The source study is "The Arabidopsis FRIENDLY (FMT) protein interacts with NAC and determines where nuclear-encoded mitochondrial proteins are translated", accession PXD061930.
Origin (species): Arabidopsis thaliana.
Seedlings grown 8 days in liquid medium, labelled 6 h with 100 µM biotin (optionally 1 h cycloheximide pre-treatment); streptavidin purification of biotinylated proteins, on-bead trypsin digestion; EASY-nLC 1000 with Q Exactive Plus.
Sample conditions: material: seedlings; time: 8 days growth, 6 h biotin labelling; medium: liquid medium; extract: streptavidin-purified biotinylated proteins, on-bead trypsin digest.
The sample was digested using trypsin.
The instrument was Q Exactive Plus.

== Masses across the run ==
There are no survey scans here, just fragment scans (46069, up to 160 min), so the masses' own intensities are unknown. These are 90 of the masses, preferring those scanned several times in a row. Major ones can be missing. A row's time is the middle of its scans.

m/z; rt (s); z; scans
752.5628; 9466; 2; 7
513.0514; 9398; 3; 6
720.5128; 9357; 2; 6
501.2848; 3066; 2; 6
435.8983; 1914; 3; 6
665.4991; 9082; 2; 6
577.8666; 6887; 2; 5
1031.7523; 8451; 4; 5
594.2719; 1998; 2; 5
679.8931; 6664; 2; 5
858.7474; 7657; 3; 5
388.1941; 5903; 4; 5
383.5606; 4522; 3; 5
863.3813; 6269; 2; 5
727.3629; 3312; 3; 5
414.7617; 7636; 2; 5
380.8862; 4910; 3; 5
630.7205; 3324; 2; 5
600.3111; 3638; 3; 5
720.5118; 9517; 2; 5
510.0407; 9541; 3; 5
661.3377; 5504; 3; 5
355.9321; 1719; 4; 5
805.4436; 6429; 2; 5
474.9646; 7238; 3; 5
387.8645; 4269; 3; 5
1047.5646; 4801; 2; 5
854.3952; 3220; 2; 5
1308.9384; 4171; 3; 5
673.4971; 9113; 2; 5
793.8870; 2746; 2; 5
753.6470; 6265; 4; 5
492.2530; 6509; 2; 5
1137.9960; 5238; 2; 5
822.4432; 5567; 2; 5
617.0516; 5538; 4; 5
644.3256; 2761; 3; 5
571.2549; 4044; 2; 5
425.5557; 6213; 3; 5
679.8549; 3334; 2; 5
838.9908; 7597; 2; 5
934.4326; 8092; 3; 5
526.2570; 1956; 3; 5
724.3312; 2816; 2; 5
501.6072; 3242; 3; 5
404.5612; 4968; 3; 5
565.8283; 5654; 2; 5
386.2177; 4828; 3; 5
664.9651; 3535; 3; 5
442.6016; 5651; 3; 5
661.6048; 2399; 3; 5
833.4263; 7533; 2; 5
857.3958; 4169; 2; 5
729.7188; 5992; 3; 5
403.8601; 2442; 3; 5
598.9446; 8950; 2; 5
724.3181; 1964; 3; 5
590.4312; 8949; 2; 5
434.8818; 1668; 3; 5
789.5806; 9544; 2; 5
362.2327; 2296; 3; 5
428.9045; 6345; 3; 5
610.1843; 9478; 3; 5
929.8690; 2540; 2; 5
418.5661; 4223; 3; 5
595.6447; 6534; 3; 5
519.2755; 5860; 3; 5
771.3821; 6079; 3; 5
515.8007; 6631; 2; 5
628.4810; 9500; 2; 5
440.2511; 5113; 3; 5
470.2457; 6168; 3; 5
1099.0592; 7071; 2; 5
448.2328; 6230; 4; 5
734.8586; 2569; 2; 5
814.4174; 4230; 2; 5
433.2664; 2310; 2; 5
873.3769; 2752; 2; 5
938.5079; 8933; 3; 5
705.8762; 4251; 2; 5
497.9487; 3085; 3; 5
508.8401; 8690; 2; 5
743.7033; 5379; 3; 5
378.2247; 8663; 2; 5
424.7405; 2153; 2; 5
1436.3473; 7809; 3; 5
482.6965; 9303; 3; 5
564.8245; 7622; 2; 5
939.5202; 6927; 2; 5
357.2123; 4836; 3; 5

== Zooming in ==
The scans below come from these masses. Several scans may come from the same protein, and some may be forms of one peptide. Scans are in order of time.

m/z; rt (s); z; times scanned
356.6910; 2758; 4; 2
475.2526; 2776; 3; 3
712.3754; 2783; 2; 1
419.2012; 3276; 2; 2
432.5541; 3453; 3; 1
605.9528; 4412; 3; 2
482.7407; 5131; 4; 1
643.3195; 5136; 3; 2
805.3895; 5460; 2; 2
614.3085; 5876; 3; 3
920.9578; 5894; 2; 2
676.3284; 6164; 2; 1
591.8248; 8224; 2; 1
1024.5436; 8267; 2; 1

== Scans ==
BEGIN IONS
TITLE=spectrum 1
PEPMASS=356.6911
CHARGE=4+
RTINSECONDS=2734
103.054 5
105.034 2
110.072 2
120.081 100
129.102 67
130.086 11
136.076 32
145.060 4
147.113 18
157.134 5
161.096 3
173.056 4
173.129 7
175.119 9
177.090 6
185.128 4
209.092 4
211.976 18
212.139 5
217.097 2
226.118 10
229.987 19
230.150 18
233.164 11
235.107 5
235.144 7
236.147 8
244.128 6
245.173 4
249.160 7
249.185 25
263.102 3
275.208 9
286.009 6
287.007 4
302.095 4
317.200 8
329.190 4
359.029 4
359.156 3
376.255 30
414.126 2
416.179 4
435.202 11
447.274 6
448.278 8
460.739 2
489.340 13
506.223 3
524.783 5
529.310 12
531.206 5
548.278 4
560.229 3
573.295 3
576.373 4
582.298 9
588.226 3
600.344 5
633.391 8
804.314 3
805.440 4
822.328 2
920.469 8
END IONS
Ions assigned: 120.08 (imm(F)), 129.10 (y1-18), 130.09 (y1-17), 145.06 (internal GS), 147.11 (y1), 173.06 (internal N(+0.98)G), 212.14 (internal TK-18), 230.15 (internal TK), 233.16 (a2), 235.11 (internal FD-28), 244.13 (b4-17^2), 245.17 (y4^2), 263.10 (internal FD), 275.21 (y2), 317.20 (y6^2), 359.16 (internal DKN(+0.98)), 376.26 (y3), 416.18 (b8-17^2), 460.74 (y9^2), 489.34 (y4), 506.22 (internal FDKN(+0.98)), 524.78 (y10^2), 573.30 (y11-18^2), 576.37 (y5), 582.30 (y11^2), 633.39 (y6), 805.44 (y8), 920.47 (y9)
First choice: LFDKN(+0.98)GDGSITKK
Estimated confidence: 99%
From: Calmodulin-like protein 12 (CML12, P25071)

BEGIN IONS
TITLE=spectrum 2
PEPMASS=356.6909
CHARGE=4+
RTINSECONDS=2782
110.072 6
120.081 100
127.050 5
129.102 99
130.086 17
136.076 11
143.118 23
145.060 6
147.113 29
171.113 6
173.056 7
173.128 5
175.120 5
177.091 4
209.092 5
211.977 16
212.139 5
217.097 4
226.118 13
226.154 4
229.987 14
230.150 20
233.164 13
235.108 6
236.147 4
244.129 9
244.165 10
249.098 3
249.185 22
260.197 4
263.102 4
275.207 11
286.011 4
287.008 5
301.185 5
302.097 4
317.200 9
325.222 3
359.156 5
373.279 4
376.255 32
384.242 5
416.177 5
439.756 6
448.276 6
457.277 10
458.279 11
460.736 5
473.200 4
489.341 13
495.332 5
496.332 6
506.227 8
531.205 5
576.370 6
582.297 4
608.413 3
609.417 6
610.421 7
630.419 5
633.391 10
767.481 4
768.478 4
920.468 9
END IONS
Same precursor as scan 1. Shared peaks include that scan's y3, y4, y5, y6, y6^2, y9, y9^2 and y11^2.
Ions assigned: 120.08 (imm(F)), 129.10 (y1-18), 130.09 (y1-17), 147.11 (y1), 233.16 (a2), 244.13 (b4-17^2), 275.21 (y2), 317.20 (y6^2), 359.16 (internal DKN(+0.98)), 376.26 (y3), 416.18 (b8-17^2), 460.74 (y9^2), 489.34 (y4), 506.23 (internal FDKN(+0.98)), 576.37 (y5), 582.30 (y11^2), 633.39 (y6), 920.47 (y9)
First choice: LFDKN(+0.98)GDGSITKK
Estimated confidence: 95%
From: Calmodulin-like protein 12 (CML12, P25071)

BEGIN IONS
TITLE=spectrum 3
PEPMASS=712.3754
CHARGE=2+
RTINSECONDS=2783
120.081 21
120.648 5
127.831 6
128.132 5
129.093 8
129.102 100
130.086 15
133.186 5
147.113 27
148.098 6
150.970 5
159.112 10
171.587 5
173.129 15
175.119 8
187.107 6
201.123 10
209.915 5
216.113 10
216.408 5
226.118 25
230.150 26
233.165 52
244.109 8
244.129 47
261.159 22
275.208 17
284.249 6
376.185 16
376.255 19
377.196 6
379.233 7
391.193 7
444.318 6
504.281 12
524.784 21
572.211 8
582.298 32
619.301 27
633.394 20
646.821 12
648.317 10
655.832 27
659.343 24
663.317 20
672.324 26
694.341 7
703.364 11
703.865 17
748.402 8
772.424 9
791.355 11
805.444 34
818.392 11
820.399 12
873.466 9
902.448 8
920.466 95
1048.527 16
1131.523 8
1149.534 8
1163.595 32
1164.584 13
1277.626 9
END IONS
The same neutral mass as scan 1, at another charge. Shared peaks include that scan's y1, y2, y3, y6, y8, y9, y10^2 and y11^2.
Ions assigned: 120.08 (imm(F)), 129.10 (y1-18), 130.09 (y1-17), 147.11 (y1), 173.13 (internal SI-28), 201.12 (internal SI), 230.15 (internal TK), 233.17 (a2), 244.13 (internal DK), 261.16 (b2), 275.21 (y2), 376.19 (b3), 376.26 (y3), 504.28 (b4), 524.78 (y10^2), 582.30 (y11^2), 619.30 (b5), 633.39 (y6), 646.82 (y12-18^2), 655.83 (y12^2), 703.36 (precursor-18^2), 703.87 (precursor-17^2), 791.36 (b7), 805.44 (y8), 902.45 (y9-18), 920.47 (y9), 1131.52 (b11-18), 1149.53 (b11), 1163.60 (y11), 1277.63 (b12)
First choice: LFDKN(+0.98)GDGSITKK
Estimated confidence: 99%
From: Calmodulin-like protein 12 (CML12, P25071)

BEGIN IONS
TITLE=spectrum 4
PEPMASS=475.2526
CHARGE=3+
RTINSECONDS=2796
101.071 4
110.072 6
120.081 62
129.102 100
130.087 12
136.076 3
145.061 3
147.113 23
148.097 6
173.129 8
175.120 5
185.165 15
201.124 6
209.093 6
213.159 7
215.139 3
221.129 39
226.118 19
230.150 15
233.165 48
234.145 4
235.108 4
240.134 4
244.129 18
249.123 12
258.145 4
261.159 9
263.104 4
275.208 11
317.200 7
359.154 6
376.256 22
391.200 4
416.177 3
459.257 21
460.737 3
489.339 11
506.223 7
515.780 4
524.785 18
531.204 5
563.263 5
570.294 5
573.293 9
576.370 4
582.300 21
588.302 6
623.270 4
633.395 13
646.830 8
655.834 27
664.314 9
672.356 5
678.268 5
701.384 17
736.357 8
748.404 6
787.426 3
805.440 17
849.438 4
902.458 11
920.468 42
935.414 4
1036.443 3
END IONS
Same neutral mass as scan 3, in a different charge state and at about the same time. Shared peaks include that scan's y2, y3, y6, y8, y9, y10^2, y11^2 and y12^2.
Ions assigned: 120.08 (imm(F)), 129.10 (y1-18), 130.09 (y1-17), 145.06 (internal GS), 147.11 (y1), 173.13 (internal SI-28), 201.12 (internal SI), 215.14 (internal IT), 230.15 (internal TK), 233.17 (a2), 235.11 (internal FD-28), 240.13 (internal GSI-18), 244.13 (b4-17^2), 258.15 (internal GSI), 261.16 (b2), 263.10 (internal FD), 275.21 (y2), 317.20 (y6^2), 359.15 (internal DKN(+0.98)), 376.26 (y3), 391.20 (internal FDK), 416.18 (b8-17^2), 460.74 (y9^2), 489.34 (y4), 506.22 (internal FDKN(+0.98)), 515.78 (y10-18^2), 524.79 (y10^2), 573.29 (y11-18^2), 576.37 (y5), 582.30 (y11^2), 633.40 (y6), 646.83 (y12-18^2), 655.83 (y12^2), 787.43 (y8-18), 805.44 (y8), 902.46 (y9-18), 920.47 (y9), 935.41 (b9)
First choice: LFDKN(+0.98)GDGSITKK
Estimated confidence: 99%
From: Calmodulin-like protein 12 (CML12, P25071)

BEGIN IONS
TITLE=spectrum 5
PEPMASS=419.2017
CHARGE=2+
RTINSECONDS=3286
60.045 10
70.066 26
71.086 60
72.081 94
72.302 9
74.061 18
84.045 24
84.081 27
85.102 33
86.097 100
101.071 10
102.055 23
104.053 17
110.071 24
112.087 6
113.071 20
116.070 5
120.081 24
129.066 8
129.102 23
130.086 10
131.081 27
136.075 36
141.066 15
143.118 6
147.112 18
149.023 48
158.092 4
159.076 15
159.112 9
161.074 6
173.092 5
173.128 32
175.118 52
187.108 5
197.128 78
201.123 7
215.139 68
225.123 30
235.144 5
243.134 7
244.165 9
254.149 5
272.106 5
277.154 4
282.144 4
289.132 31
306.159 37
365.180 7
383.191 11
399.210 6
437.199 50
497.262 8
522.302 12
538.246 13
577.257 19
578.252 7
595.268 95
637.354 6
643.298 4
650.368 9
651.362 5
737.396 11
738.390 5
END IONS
Ions assigned: 74.06 (imm(T)), 84.05 (imm(E-18)), 86.10 (imm(L/I)), 102.06 (a1), 104.05 (imm(M)), 112.09 (imm(R-17)), 131.08 (internal GT-28), 141.07 (internal GT-18), 158.09 (y1-17), 159.08 (internal GT), 175.12 (y1), 215.14 (a2), 225.12 (b2-18), 243.13 (b2), 282.14 (b3-18), 289.13 (y2-17), 306.16 (y2), 383.19 (b4-18), 437.20 (y3), 538.25 (y4), 577.26 (y5-18), 595.27 (y5)
First choice: ELGTMMR
Estimated confidence: 99%
From: Calmodulin-like protein 12 (CML12, P25071)

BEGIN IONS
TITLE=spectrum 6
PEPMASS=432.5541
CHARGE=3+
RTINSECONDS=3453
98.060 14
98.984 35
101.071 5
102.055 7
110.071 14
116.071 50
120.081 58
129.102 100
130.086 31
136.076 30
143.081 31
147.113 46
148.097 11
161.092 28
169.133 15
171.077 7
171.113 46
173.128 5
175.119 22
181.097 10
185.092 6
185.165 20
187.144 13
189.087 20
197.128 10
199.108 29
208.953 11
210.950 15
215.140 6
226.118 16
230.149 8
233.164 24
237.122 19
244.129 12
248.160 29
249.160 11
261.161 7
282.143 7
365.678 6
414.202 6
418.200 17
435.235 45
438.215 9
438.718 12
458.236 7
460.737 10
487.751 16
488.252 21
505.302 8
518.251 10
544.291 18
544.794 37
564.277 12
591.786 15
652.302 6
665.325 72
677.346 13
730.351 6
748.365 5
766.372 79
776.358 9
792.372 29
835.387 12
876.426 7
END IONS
Relative to scan 2, this peptide measures about 128.09 Da lighter. The peaks in common include that scan's y1. Shifted by that mass, divided by the ion's charge: scan 2's y3 to 248.16 (y2 here), y6 to 505.30 (y5 here), y9 to 792.37 (y8 here), y11^2 to 518.25 (y10^2 here).
Ions assigned: 116.07 (y2-17^2), 120.08 (imm(F)), 129.10 (y1-18), 130.09 (y1-17), 147.11 (y1), 230.15 (y2-18), 233.16 (a2), 244.13 (b4-17^2), 248.16 (y2), 261.16 (b2), 460.74 (y9^2), 505.30 (y5), 518.25 (y10^2), 591.79 (y11^2), 677.35 (y7), 792.37 (y8)
First choice: LFDKN(+0.98)GDGSITK
Estimated confidence: 99%
From: Calmodulin-like protein 12 (CML12, P25071)

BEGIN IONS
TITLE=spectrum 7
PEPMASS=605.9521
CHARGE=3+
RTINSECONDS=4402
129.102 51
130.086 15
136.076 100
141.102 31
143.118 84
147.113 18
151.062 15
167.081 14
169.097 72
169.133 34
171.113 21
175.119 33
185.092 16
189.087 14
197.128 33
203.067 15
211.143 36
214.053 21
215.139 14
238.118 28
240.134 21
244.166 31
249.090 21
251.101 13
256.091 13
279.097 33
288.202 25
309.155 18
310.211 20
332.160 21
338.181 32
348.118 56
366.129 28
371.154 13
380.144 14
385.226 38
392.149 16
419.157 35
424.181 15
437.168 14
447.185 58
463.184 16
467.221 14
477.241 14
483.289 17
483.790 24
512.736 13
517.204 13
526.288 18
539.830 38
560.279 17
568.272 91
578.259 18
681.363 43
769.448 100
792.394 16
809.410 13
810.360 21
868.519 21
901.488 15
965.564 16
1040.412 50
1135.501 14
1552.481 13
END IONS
Ions assigned: 136.08 (imm(Y)), 175.12 (y1), 185.09 (b2-64), 249.09 (b2), 338.18 (y2), 371.15 (b4-64), 467.22 (y3), 568.27 (y4), 681.36 (y5), 792.39 (y6-17), 809.41 (y6), 1135.50 (b10)
First choice: TM(+15.99)ADKLTDDQITEYR
Estimated confidence: 99%
From: Calmodulin-like protein 12 (CML12, P25071)

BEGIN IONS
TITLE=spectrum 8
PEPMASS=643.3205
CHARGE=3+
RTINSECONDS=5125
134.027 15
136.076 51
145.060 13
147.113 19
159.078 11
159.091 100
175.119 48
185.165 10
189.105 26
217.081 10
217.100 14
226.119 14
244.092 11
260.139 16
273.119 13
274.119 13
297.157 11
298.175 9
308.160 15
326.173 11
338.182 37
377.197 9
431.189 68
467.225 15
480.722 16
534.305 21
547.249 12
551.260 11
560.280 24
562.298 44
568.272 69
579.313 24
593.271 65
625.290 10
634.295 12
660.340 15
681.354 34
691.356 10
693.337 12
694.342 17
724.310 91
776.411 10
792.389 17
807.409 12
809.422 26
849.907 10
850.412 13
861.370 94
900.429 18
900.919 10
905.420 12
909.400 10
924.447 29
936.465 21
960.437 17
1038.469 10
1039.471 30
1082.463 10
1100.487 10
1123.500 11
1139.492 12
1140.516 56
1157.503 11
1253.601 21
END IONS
Relative to scan 7, this peptide measures about 112.11 Da heavier. The peaks in common include that scan's y1, y2, y3, y4, y5 and y6.
Ions assigned: 136.08 (imm(Y)), 175.12 (y1), 338.18 (y2), 467.23 (y3), 547.25 (b5), 551.26 (b10-18^2), 568.27 (y4), 681.35 (y5), 691.36 (y11^2), 792.39 (y6-17), 809.42 (y6), 849.91 (y14^2), 850.41 (y14^2 isotope), 900.43 (y15^2), 924.45 (y7), 1039.47 (y8), 1123.50 (y9-17), 1140.52 (y9), 1253.60 (y10)
First choice: KTMADKLTDDQITEYR
Estimated confidence: 99%
From: Calmodulin-like protein 12 (CML12, P25071)

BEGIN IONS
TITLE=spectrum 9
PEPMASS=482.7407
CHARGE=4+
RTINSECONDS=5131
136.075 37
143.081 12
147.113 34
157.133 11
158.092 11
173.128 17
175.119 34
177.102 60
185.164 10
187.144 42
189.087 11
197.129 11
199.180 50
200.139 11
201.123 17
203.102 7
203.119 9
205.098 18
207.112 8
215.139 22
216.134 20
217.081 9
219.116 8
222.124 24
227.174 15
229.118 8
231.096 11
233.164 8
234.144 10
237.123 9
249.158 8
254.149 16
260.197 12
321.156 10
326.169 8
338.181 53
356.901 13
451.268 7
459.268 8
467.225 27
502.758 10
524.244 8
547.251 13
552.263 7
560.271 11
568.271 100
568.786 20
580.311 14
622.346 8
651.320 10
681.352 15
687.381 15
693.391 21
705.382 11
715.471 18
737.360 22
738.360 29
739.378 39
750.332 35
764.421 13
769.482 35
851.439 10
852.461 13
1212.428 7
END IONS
Same neutral mass as scan 8, at another charge and at about the same time. The peaks in common include that scan's b5, y1, y2, y3, y4 and y5.
Ions assigned: 136.08 (imm(Y)), 158.09 (y1-17), 175.12 (y1), 321.16 (y2-17), 338.18 (y2), 467.23 (y3), 502.76 (b9^2), 547.25 (b5), 560.27 (b10^2), 568.27 (y4), 681.35 (y5)
First choice: KTMADKLTDDQITEYR
Estimated confidence: 99%
From: Calmodulin-like protein 12 (CML12, P25071)

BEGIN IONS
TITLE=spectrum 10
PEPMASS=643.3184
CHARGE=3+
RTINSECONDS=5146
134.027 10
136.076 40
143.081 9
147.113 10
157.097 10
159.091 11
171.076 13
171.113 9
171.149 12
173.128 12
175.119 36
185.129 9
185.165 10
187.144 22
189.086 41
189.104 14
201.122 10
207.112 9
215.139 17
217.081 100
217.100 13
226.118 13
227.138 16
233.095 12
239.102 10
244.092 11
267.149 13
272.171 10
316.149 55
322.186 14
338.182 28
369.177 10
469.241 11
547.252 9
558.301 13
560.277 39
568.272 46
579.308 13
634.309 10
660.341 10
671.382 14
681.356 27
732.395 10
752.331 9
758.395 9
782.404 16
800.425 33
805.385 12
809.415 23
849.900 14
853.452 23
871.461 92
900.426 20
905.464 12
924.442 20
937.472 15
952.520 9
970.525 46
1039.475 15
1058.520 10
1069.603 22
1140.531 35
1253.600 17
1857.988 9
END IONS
The same neutral mass as scan 9, in a different charge state and at about the same time. The peaks in common include scan 9's b5, y1, y2, y4 and y5.
Ions assigned: 136.08 (imm(Y)), 175.12 (y1), 338.18 (y2), 547.25 (b5), 568.27 (y4), 681.36 (y5), 809.42 (y6), 849.90 (y14^2), 900.43 (y15^2), 924.44 (y7), 1039.48 (y8), 1253.60 (y10)
First choice: KTMADKLTDDQITEYR
Estimated confidence: 99%
From: Calmodulin-like protein 12 (CML12, P25071)

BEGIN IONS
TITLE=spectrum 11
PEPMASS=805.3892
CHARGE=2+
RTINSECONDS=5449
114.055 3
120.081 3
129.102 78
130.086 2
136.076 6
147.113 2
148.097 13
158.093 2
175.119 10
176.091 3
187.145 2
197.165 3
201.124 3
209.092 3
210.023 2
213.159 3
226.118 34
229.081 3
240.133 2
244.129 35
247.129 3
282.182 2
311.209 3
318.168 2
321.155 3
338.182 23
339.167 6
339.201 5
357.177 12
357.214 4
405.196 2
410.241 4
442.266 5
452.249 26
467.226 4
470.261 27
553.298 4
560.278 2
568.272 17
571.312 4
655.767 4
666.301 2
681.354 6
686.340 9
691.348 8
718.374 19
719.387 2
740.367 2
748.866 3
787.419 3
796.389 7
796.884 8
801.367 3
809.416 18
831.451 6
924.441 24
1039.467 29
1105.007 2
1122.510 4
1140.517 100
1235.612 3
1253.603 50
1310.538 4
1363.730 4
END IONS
Relative to scan 10, the neutral mass is about 318.17 Da lighter. Recurring here: scan 10's y1, y2, y4, y5, y6, y7, y8 and y10. Moved by the same mass: that scan's b5 to 229.08 (b2 here).
Ions assigned: 114.06 (b1), 136.08 (imm(Y)), 158.09 (y1-17), 175.12 (y1), 229.08 (b2), 244.13 (internal DK), 321.16 (y2-17), 338.18 (y2), 339.17 (b3-18), 357.18 (b3), 357.21 (internal DKL), 442.27 (a4), 452.25 (b4-18), 467.23 (y3), 470.26 (b4), 553.30 (b5-18), 568.27 (y4), 571.31 (b5), 681.35 (y5), 686.34 (b6), 691.35 (y11^2), 748.87 (y12^2), 796.39 (precursor-18^2), 796.88 (precursor-17^2), 801.37 (b7), 809.42 (y6), 924.44 (y7), 1039.47 (y8), 1122.51 (y9-18), 1140.52 (y9), 1253.60 (y10)
First choice: (+42.01)-ADKLTDDQITEYR
Estimated confidence: 99%
From: Calmodulin-like protein 12 (CML12, P25071)

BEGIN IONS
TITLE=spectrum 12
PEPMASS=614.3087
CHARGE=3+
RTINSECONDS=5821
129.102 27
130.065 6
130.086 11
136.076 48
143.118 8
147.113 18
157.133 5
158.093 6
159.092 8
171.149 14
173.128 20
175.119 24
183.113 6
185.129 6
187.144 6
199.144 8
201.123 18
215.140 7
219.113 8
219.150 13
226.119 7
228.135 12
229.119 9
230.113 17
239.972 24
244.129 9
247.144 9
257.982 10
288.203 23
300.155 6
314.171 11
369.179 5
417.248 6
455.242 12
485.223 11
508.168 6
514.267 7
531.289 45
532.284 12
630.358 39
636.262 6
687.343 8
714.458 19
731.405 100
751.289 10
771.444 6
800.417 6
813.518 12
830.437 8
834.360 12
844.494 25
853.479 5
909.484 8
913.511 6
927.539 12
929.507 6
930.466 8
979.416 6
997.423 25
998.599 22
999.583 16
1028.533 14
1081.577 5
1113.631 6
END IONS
Ions assigned: 136.08 (imm(Y)), 158.09 (y1-17), 173.13 (internal TV-28), 175.12 (y1), 183.11 (internal TV-18), 187.14 (internal IT-28), 201.12 (internal TV), 215.14 (internal IT), 219.15 (a2), 244.13 (internal DK), 247.14 (b2), 288.20 (y2), 417.25 (y3), 514.27 (y4-17), 531.29 (y4), 630.36 (y5), 731.41 (y6), 834.36 (b8), 844.49 (y7), 979.42 (b9-18), 997.42 (b9)
First choice: VFDKN(+0.98)GDGYITVNELR
Estimated confidence: 90%
From: Calmodulin-like protein 12 (CML12, P25071)

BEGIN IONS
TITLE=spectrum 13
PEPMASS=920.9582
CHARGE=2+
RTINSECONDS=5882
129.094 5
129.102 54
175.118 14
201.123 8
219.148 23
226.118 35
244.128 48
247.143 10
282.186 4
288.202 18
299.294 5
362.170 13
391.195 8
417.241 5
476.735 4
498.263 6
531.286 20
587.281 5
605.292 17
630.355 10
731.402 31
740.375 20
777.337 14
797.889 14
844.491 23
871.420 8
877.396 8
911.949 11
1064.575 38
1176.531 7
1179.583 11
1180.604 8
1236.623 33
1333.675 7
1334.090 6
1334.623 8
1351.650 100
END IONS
Same neutral mass as scan 12, in a different charge state. The peaks in common include that scan's b2, y1, y2, y3, y4, y5, y6 and y7.
Ions assigned: 175.12 (y1), 201.12 (internal TV), 219.15 (a2), 244.13 (internal DK), 247.14 (b2), 288.20 (y2), 362.17 (b3), 391.20 (internal FDK), 417.24 (y3), 531.29 (y4), 587.28 (b5-18), 605.29 (b5), 630.36 (y5), 731.40 (y6), 740.38 (y13^2), 777.34 (b7), 797.89 (y14^2), 844.49 (y7), 871.42 (y15^2), 911.95 (precursor-18^2), 1064.58 (y9), 1236.62 (y11), 1334.62 (y12-17), 1351.65 (y12)
First choice: VFDKN(+0.98)GDGYITVNELR
Estimated confidence: 99%
From: Calmodulin-like protein 12 (CML12, P25071)

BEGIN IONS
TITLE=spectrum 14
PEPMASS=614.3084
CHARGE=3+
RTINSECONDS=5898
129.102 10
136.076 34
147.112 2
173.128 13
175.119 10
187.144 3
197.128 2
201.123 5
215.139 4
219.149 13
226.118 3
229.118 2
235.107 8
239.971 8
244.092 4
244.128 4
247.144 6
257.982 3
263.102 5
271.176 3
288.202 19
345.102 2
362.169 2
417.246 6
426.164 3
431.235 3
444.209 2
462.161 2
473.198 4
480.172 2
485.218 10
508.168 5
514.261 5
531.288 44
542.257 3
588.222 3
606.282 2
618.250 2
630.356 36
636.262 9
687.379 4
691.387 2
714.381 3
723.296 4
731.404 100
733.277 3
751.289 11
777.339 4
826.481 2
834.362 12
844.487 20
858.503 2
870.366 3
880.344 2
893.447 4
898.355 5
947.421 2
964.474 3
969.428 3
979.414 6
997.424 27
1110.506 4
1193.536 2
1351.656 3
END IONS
The same precursor as scan 12. Recurring here: scan 12's b9, y1, y2, y3, y4, y5, y6 and y7.
Ions assigned: 136.08 (imm(Y)), 173.13 (internal TV-28), 175.12 (y1), 187.14 (internal IT-28), 197.13 (internal IT-18), 201.12 (internal TV), 215.14 (internal IT), 219.15 (a2), 235.11 (internal FD-28), 244.09 (internal NE), 244.13 (internal DK), 247.14 (b2), 263.10 (internal FD), 271.18 (y2-17), 288.20 (y2), 345.10 (internal N(+0.98)GDG), 362.17 (b3), 417.25 (y3), 444.21 (internal TVNE), 514.26 (y4-17), 531.29 (y4), 606.28 (b11^2), 630.36 (y5), 714.38 (y6-17), 731.40 (y6), 777.34 (b7), 826.48 (y7-18), 834.36 (b8), 844.49 (y7), 969.43 (a9), 979.41 (b9-18), 997.42 (b9), 1110.51 (b10), 1193.54 (b11-18), 1351.66 (y12)
First choice: VFDKN(+0.98)GDGYITVNELR
Estimated confidence: 95%
From: Calmodulin-like protein 12 (CML12, P25071)

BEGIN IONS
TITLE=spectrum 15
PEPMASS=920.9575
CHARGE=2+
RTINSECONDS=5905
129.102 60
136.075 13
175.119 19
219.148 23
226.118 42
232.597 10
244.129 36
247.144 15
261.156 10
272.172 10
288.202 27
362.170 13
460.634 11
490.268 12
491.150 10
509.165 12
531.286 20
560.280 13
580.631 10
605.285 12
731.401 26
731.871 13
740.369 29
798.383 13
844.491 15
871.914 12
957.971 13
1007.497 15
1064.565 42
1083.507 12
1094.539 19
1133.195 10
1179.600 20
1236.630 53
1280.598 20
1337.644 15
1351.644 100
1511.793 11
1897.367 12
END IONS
The same precursor as scan 13 and at about the same time. The peaks in common include scan 13's y2, y4, y6, y7, y9, y11, y12 and y13^2.
Ions assigned: 136.08 (imm(Y)), 175.12 (y1), 219.15 (a2), 244.13 (internal DK), 247.14 (b2), 288.20 (y2), 362.17 (b3), 490.27 (b4), 531.29 (y4), 605.29 (b5), 731.40 (y6), 731.87 (y13-17^2), 740.37 (y13^2), 844.49 (y7), 1064.57 (y9), 1179.60 (y10), 1236.63 (y11), 1351.64 (y12)
First choice: VFDKN(+0.98)GDGYITVNELR
Estimated confidence: 99%
From: Calmodulin-like protein 12 (CML12, P25071)

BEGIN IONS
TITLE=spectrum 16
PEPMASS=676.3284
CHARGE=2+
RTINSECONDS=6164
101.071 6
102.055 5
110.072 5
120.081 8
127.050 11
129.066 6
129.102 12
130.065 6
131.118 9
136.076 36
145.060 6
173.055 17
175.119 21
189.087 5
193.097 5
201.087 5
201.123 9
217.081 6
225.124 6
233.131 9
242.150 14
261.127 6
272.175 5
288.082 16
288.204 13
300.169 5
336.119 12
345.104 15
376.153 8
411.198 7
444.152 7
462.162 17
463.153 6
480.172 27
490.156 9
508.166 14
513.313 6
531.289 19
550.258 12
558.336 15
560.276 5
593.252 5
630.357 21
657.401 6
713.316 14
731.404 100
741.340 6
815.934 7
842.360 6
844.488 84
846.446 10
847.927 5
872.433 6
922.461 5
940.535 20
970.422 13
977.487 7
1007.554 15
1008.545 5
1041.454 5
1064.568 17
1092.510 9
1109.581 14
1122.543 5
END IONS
Relative to scan 15, this peptide measures about 489.26 Da lighter. Shared peaks include scan 15's y1, y2, y4, y6, y7 and y9.
Ions assigned: 102.06 (imm(E)), 136.08 (imm(Y)), 145.06 (a2), 173.06 (b2), 175.12 (y1), 201.12 (internal TV), 288.08 (b3), 288.20 (y2), 336.12 (internal DGY), 345.10 (b4), 480.17 (a5), 490.16 (b5-18), 508.17 (b5), 531.29 (y4), 630.36 (y5), 731.40 (y6), 844.49 (y7), 1007.55 (y8), 1064.57 (y9)
First choice: N(+0.98)GDGYITVNELR
Estimated confidence: 98%
From: Calmodulin-like protein 12 (CML12, P25071)

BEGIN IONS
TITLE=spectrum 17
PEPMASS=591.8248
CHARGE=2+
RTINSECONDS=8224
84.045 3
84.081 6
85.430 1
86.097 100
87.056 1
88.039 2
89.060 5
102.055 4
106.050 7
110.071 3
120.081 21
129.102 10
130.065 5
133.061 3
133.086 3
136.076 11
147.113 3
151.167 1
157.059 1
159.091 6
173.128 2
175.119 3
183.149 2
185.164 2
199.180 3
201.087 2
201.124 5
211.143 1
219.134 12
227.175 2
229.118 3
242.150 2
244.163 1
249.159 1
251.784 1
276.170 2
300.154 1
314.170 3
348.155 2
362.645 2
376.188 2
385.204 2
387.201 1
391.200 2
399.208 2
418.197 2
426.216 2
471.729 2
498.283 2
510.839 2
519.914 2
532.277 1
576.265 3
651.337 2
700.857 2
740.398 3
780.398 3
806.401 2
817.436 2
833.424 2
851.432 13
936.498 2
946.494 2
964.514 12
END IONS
Ions assigned: 84.05 (imm(E-18)), 84.08 (imm(K-17)), 86.10 (imm(L/I)), 88.04 (y1-18), 102.06 (imm(E)), 106.05 (y1), 120.08 (imm(F)), 199.18 (internal LL-28), 201.09 (internal EA), 201.12 (y2-18), 219.13 (y2), 227.18 (internal LL), 229.12 (internal DL), 276.17 (b2), 314.17 (internal EAL), 348.16 (internal FEA), 376.19 (internal DLF), 391.20 (b3), 426.22 (b7^2), 651.34 (b5), 780.40 (b6), 833.42 (b7-18), 851.43 (b7), 946.49 (b8-18), 964.51 (b8)
First choice: FKDLFEALLS
Estimated confidence: 99%
From: Calmodulin-like protein 12 (CML12, P25071)

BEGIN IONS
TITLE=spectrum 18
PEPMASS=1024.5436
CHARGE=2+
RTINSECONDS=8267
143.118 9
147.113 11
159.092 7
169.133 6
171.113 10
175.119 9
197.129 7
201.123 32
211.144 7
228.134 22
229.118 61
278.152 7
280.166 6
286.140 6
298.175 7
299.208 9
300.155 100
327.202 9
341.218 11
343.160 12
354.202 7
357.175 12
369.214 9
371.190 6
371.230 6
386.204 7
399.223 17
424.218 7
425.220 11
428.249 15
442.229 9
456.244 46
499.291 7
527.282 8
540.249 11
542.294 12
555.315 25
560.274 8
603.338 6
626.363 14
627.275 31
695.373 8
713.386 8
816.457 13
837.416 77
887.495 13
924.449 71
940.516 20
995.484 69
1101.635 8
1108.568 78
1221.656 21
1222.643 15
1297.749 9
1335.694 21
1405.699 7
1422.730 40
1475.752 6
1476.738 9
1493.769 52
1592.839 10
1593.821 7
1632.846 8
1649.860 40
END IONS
Ions assigned: 143.12 (internal AV-28), 147.11 (y1), 171.11 (internal AV), 201.12 (a2), 211.14 (internal PI), 228.13 (internal NI), 229.12 (b2), 278.15 (y2), 280.17 (internal SPI-18), 298.18 (internal SPI), 300.16 (b3), 327.20 (internal AVGV), 341.22 (internal NII), 369.21 (internal IASP), 371.23 (a4), 386.20 (internal ASNI), 399.22 (b4), 425.22 (y3), 428.25 (a5), 456.24 (b5), 540.25 (y4), 555.32 (b6), 560.27 (internal PISDF), 627.28 (y5), 695.37 (b8-18), 713.39 (b8), 837.42 (y7), 924.45 (y8), 940.52 (b10), 995.48 (y9), 1108.57 (y10), 1221.66 (y11), 1335.69 (y12), 1405.70 (y13-17), 1422.73 (y13), 1475.75 (y14-18), 1476.74 (y14-17), 1493.77 (y14), 1592.84 (y15), 1632.85 (y16-17), 1649.86 (y16)
First choice: DIAVGVASNIIASPISDFMK
Estimated confidence: 99%
From: Calmodulin-like protein 12 (CML12, P25071)

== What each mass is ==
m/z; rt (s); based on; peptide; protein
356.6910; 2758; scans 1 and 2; LFDKN(+0.98)GDGSITKK; CML12
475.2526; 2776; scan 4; LFDKN(+0.98)GDGSITKK; CML12
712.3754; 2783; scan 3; LFDKN(+0.98)GDGSITKK; CML12
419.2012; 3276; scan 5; ELGTMMR; CML12
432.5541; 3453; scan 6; LFDKN(+0.98)GDGSITK; CML12
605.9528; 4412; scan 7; TM(+15.99)ADKLTDDQITEYR; CML12
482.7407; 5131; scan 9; KTMADKLTDDQITEYR; CML12
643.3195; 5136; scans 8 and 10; KTMADKLTDDQITEYR; CML12
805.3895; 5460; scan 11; (+42.01)-ADKLTDDQITEYR; CML12
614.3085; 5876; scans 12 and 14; VFDKN(+0.98)GDGYITVNELR; CML12
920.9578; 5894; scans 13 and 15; VFDKN(+0.98)GDGYITVNELR; CML12
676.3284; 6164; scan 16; N(+0.98)GDGYITVNELR; CML12
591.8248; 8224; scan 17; FKDLFEALLS; CML12
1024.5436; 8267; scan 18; DIAVGVASNIIASPISDFMK; CML12

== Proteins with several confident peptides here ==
- Scans 1, 2, 3, 4, 5, 6, 7, 8, 9, 10, 11, 12, 13, 14, 15, 16, 17 and 18: 10 peptides of Calmodulin-like protein 12 (CML12, P25071). These scans cover residues 2-14, 19-38, 88-103, 198-213, 293-312 and 315-324 of its 324 residues.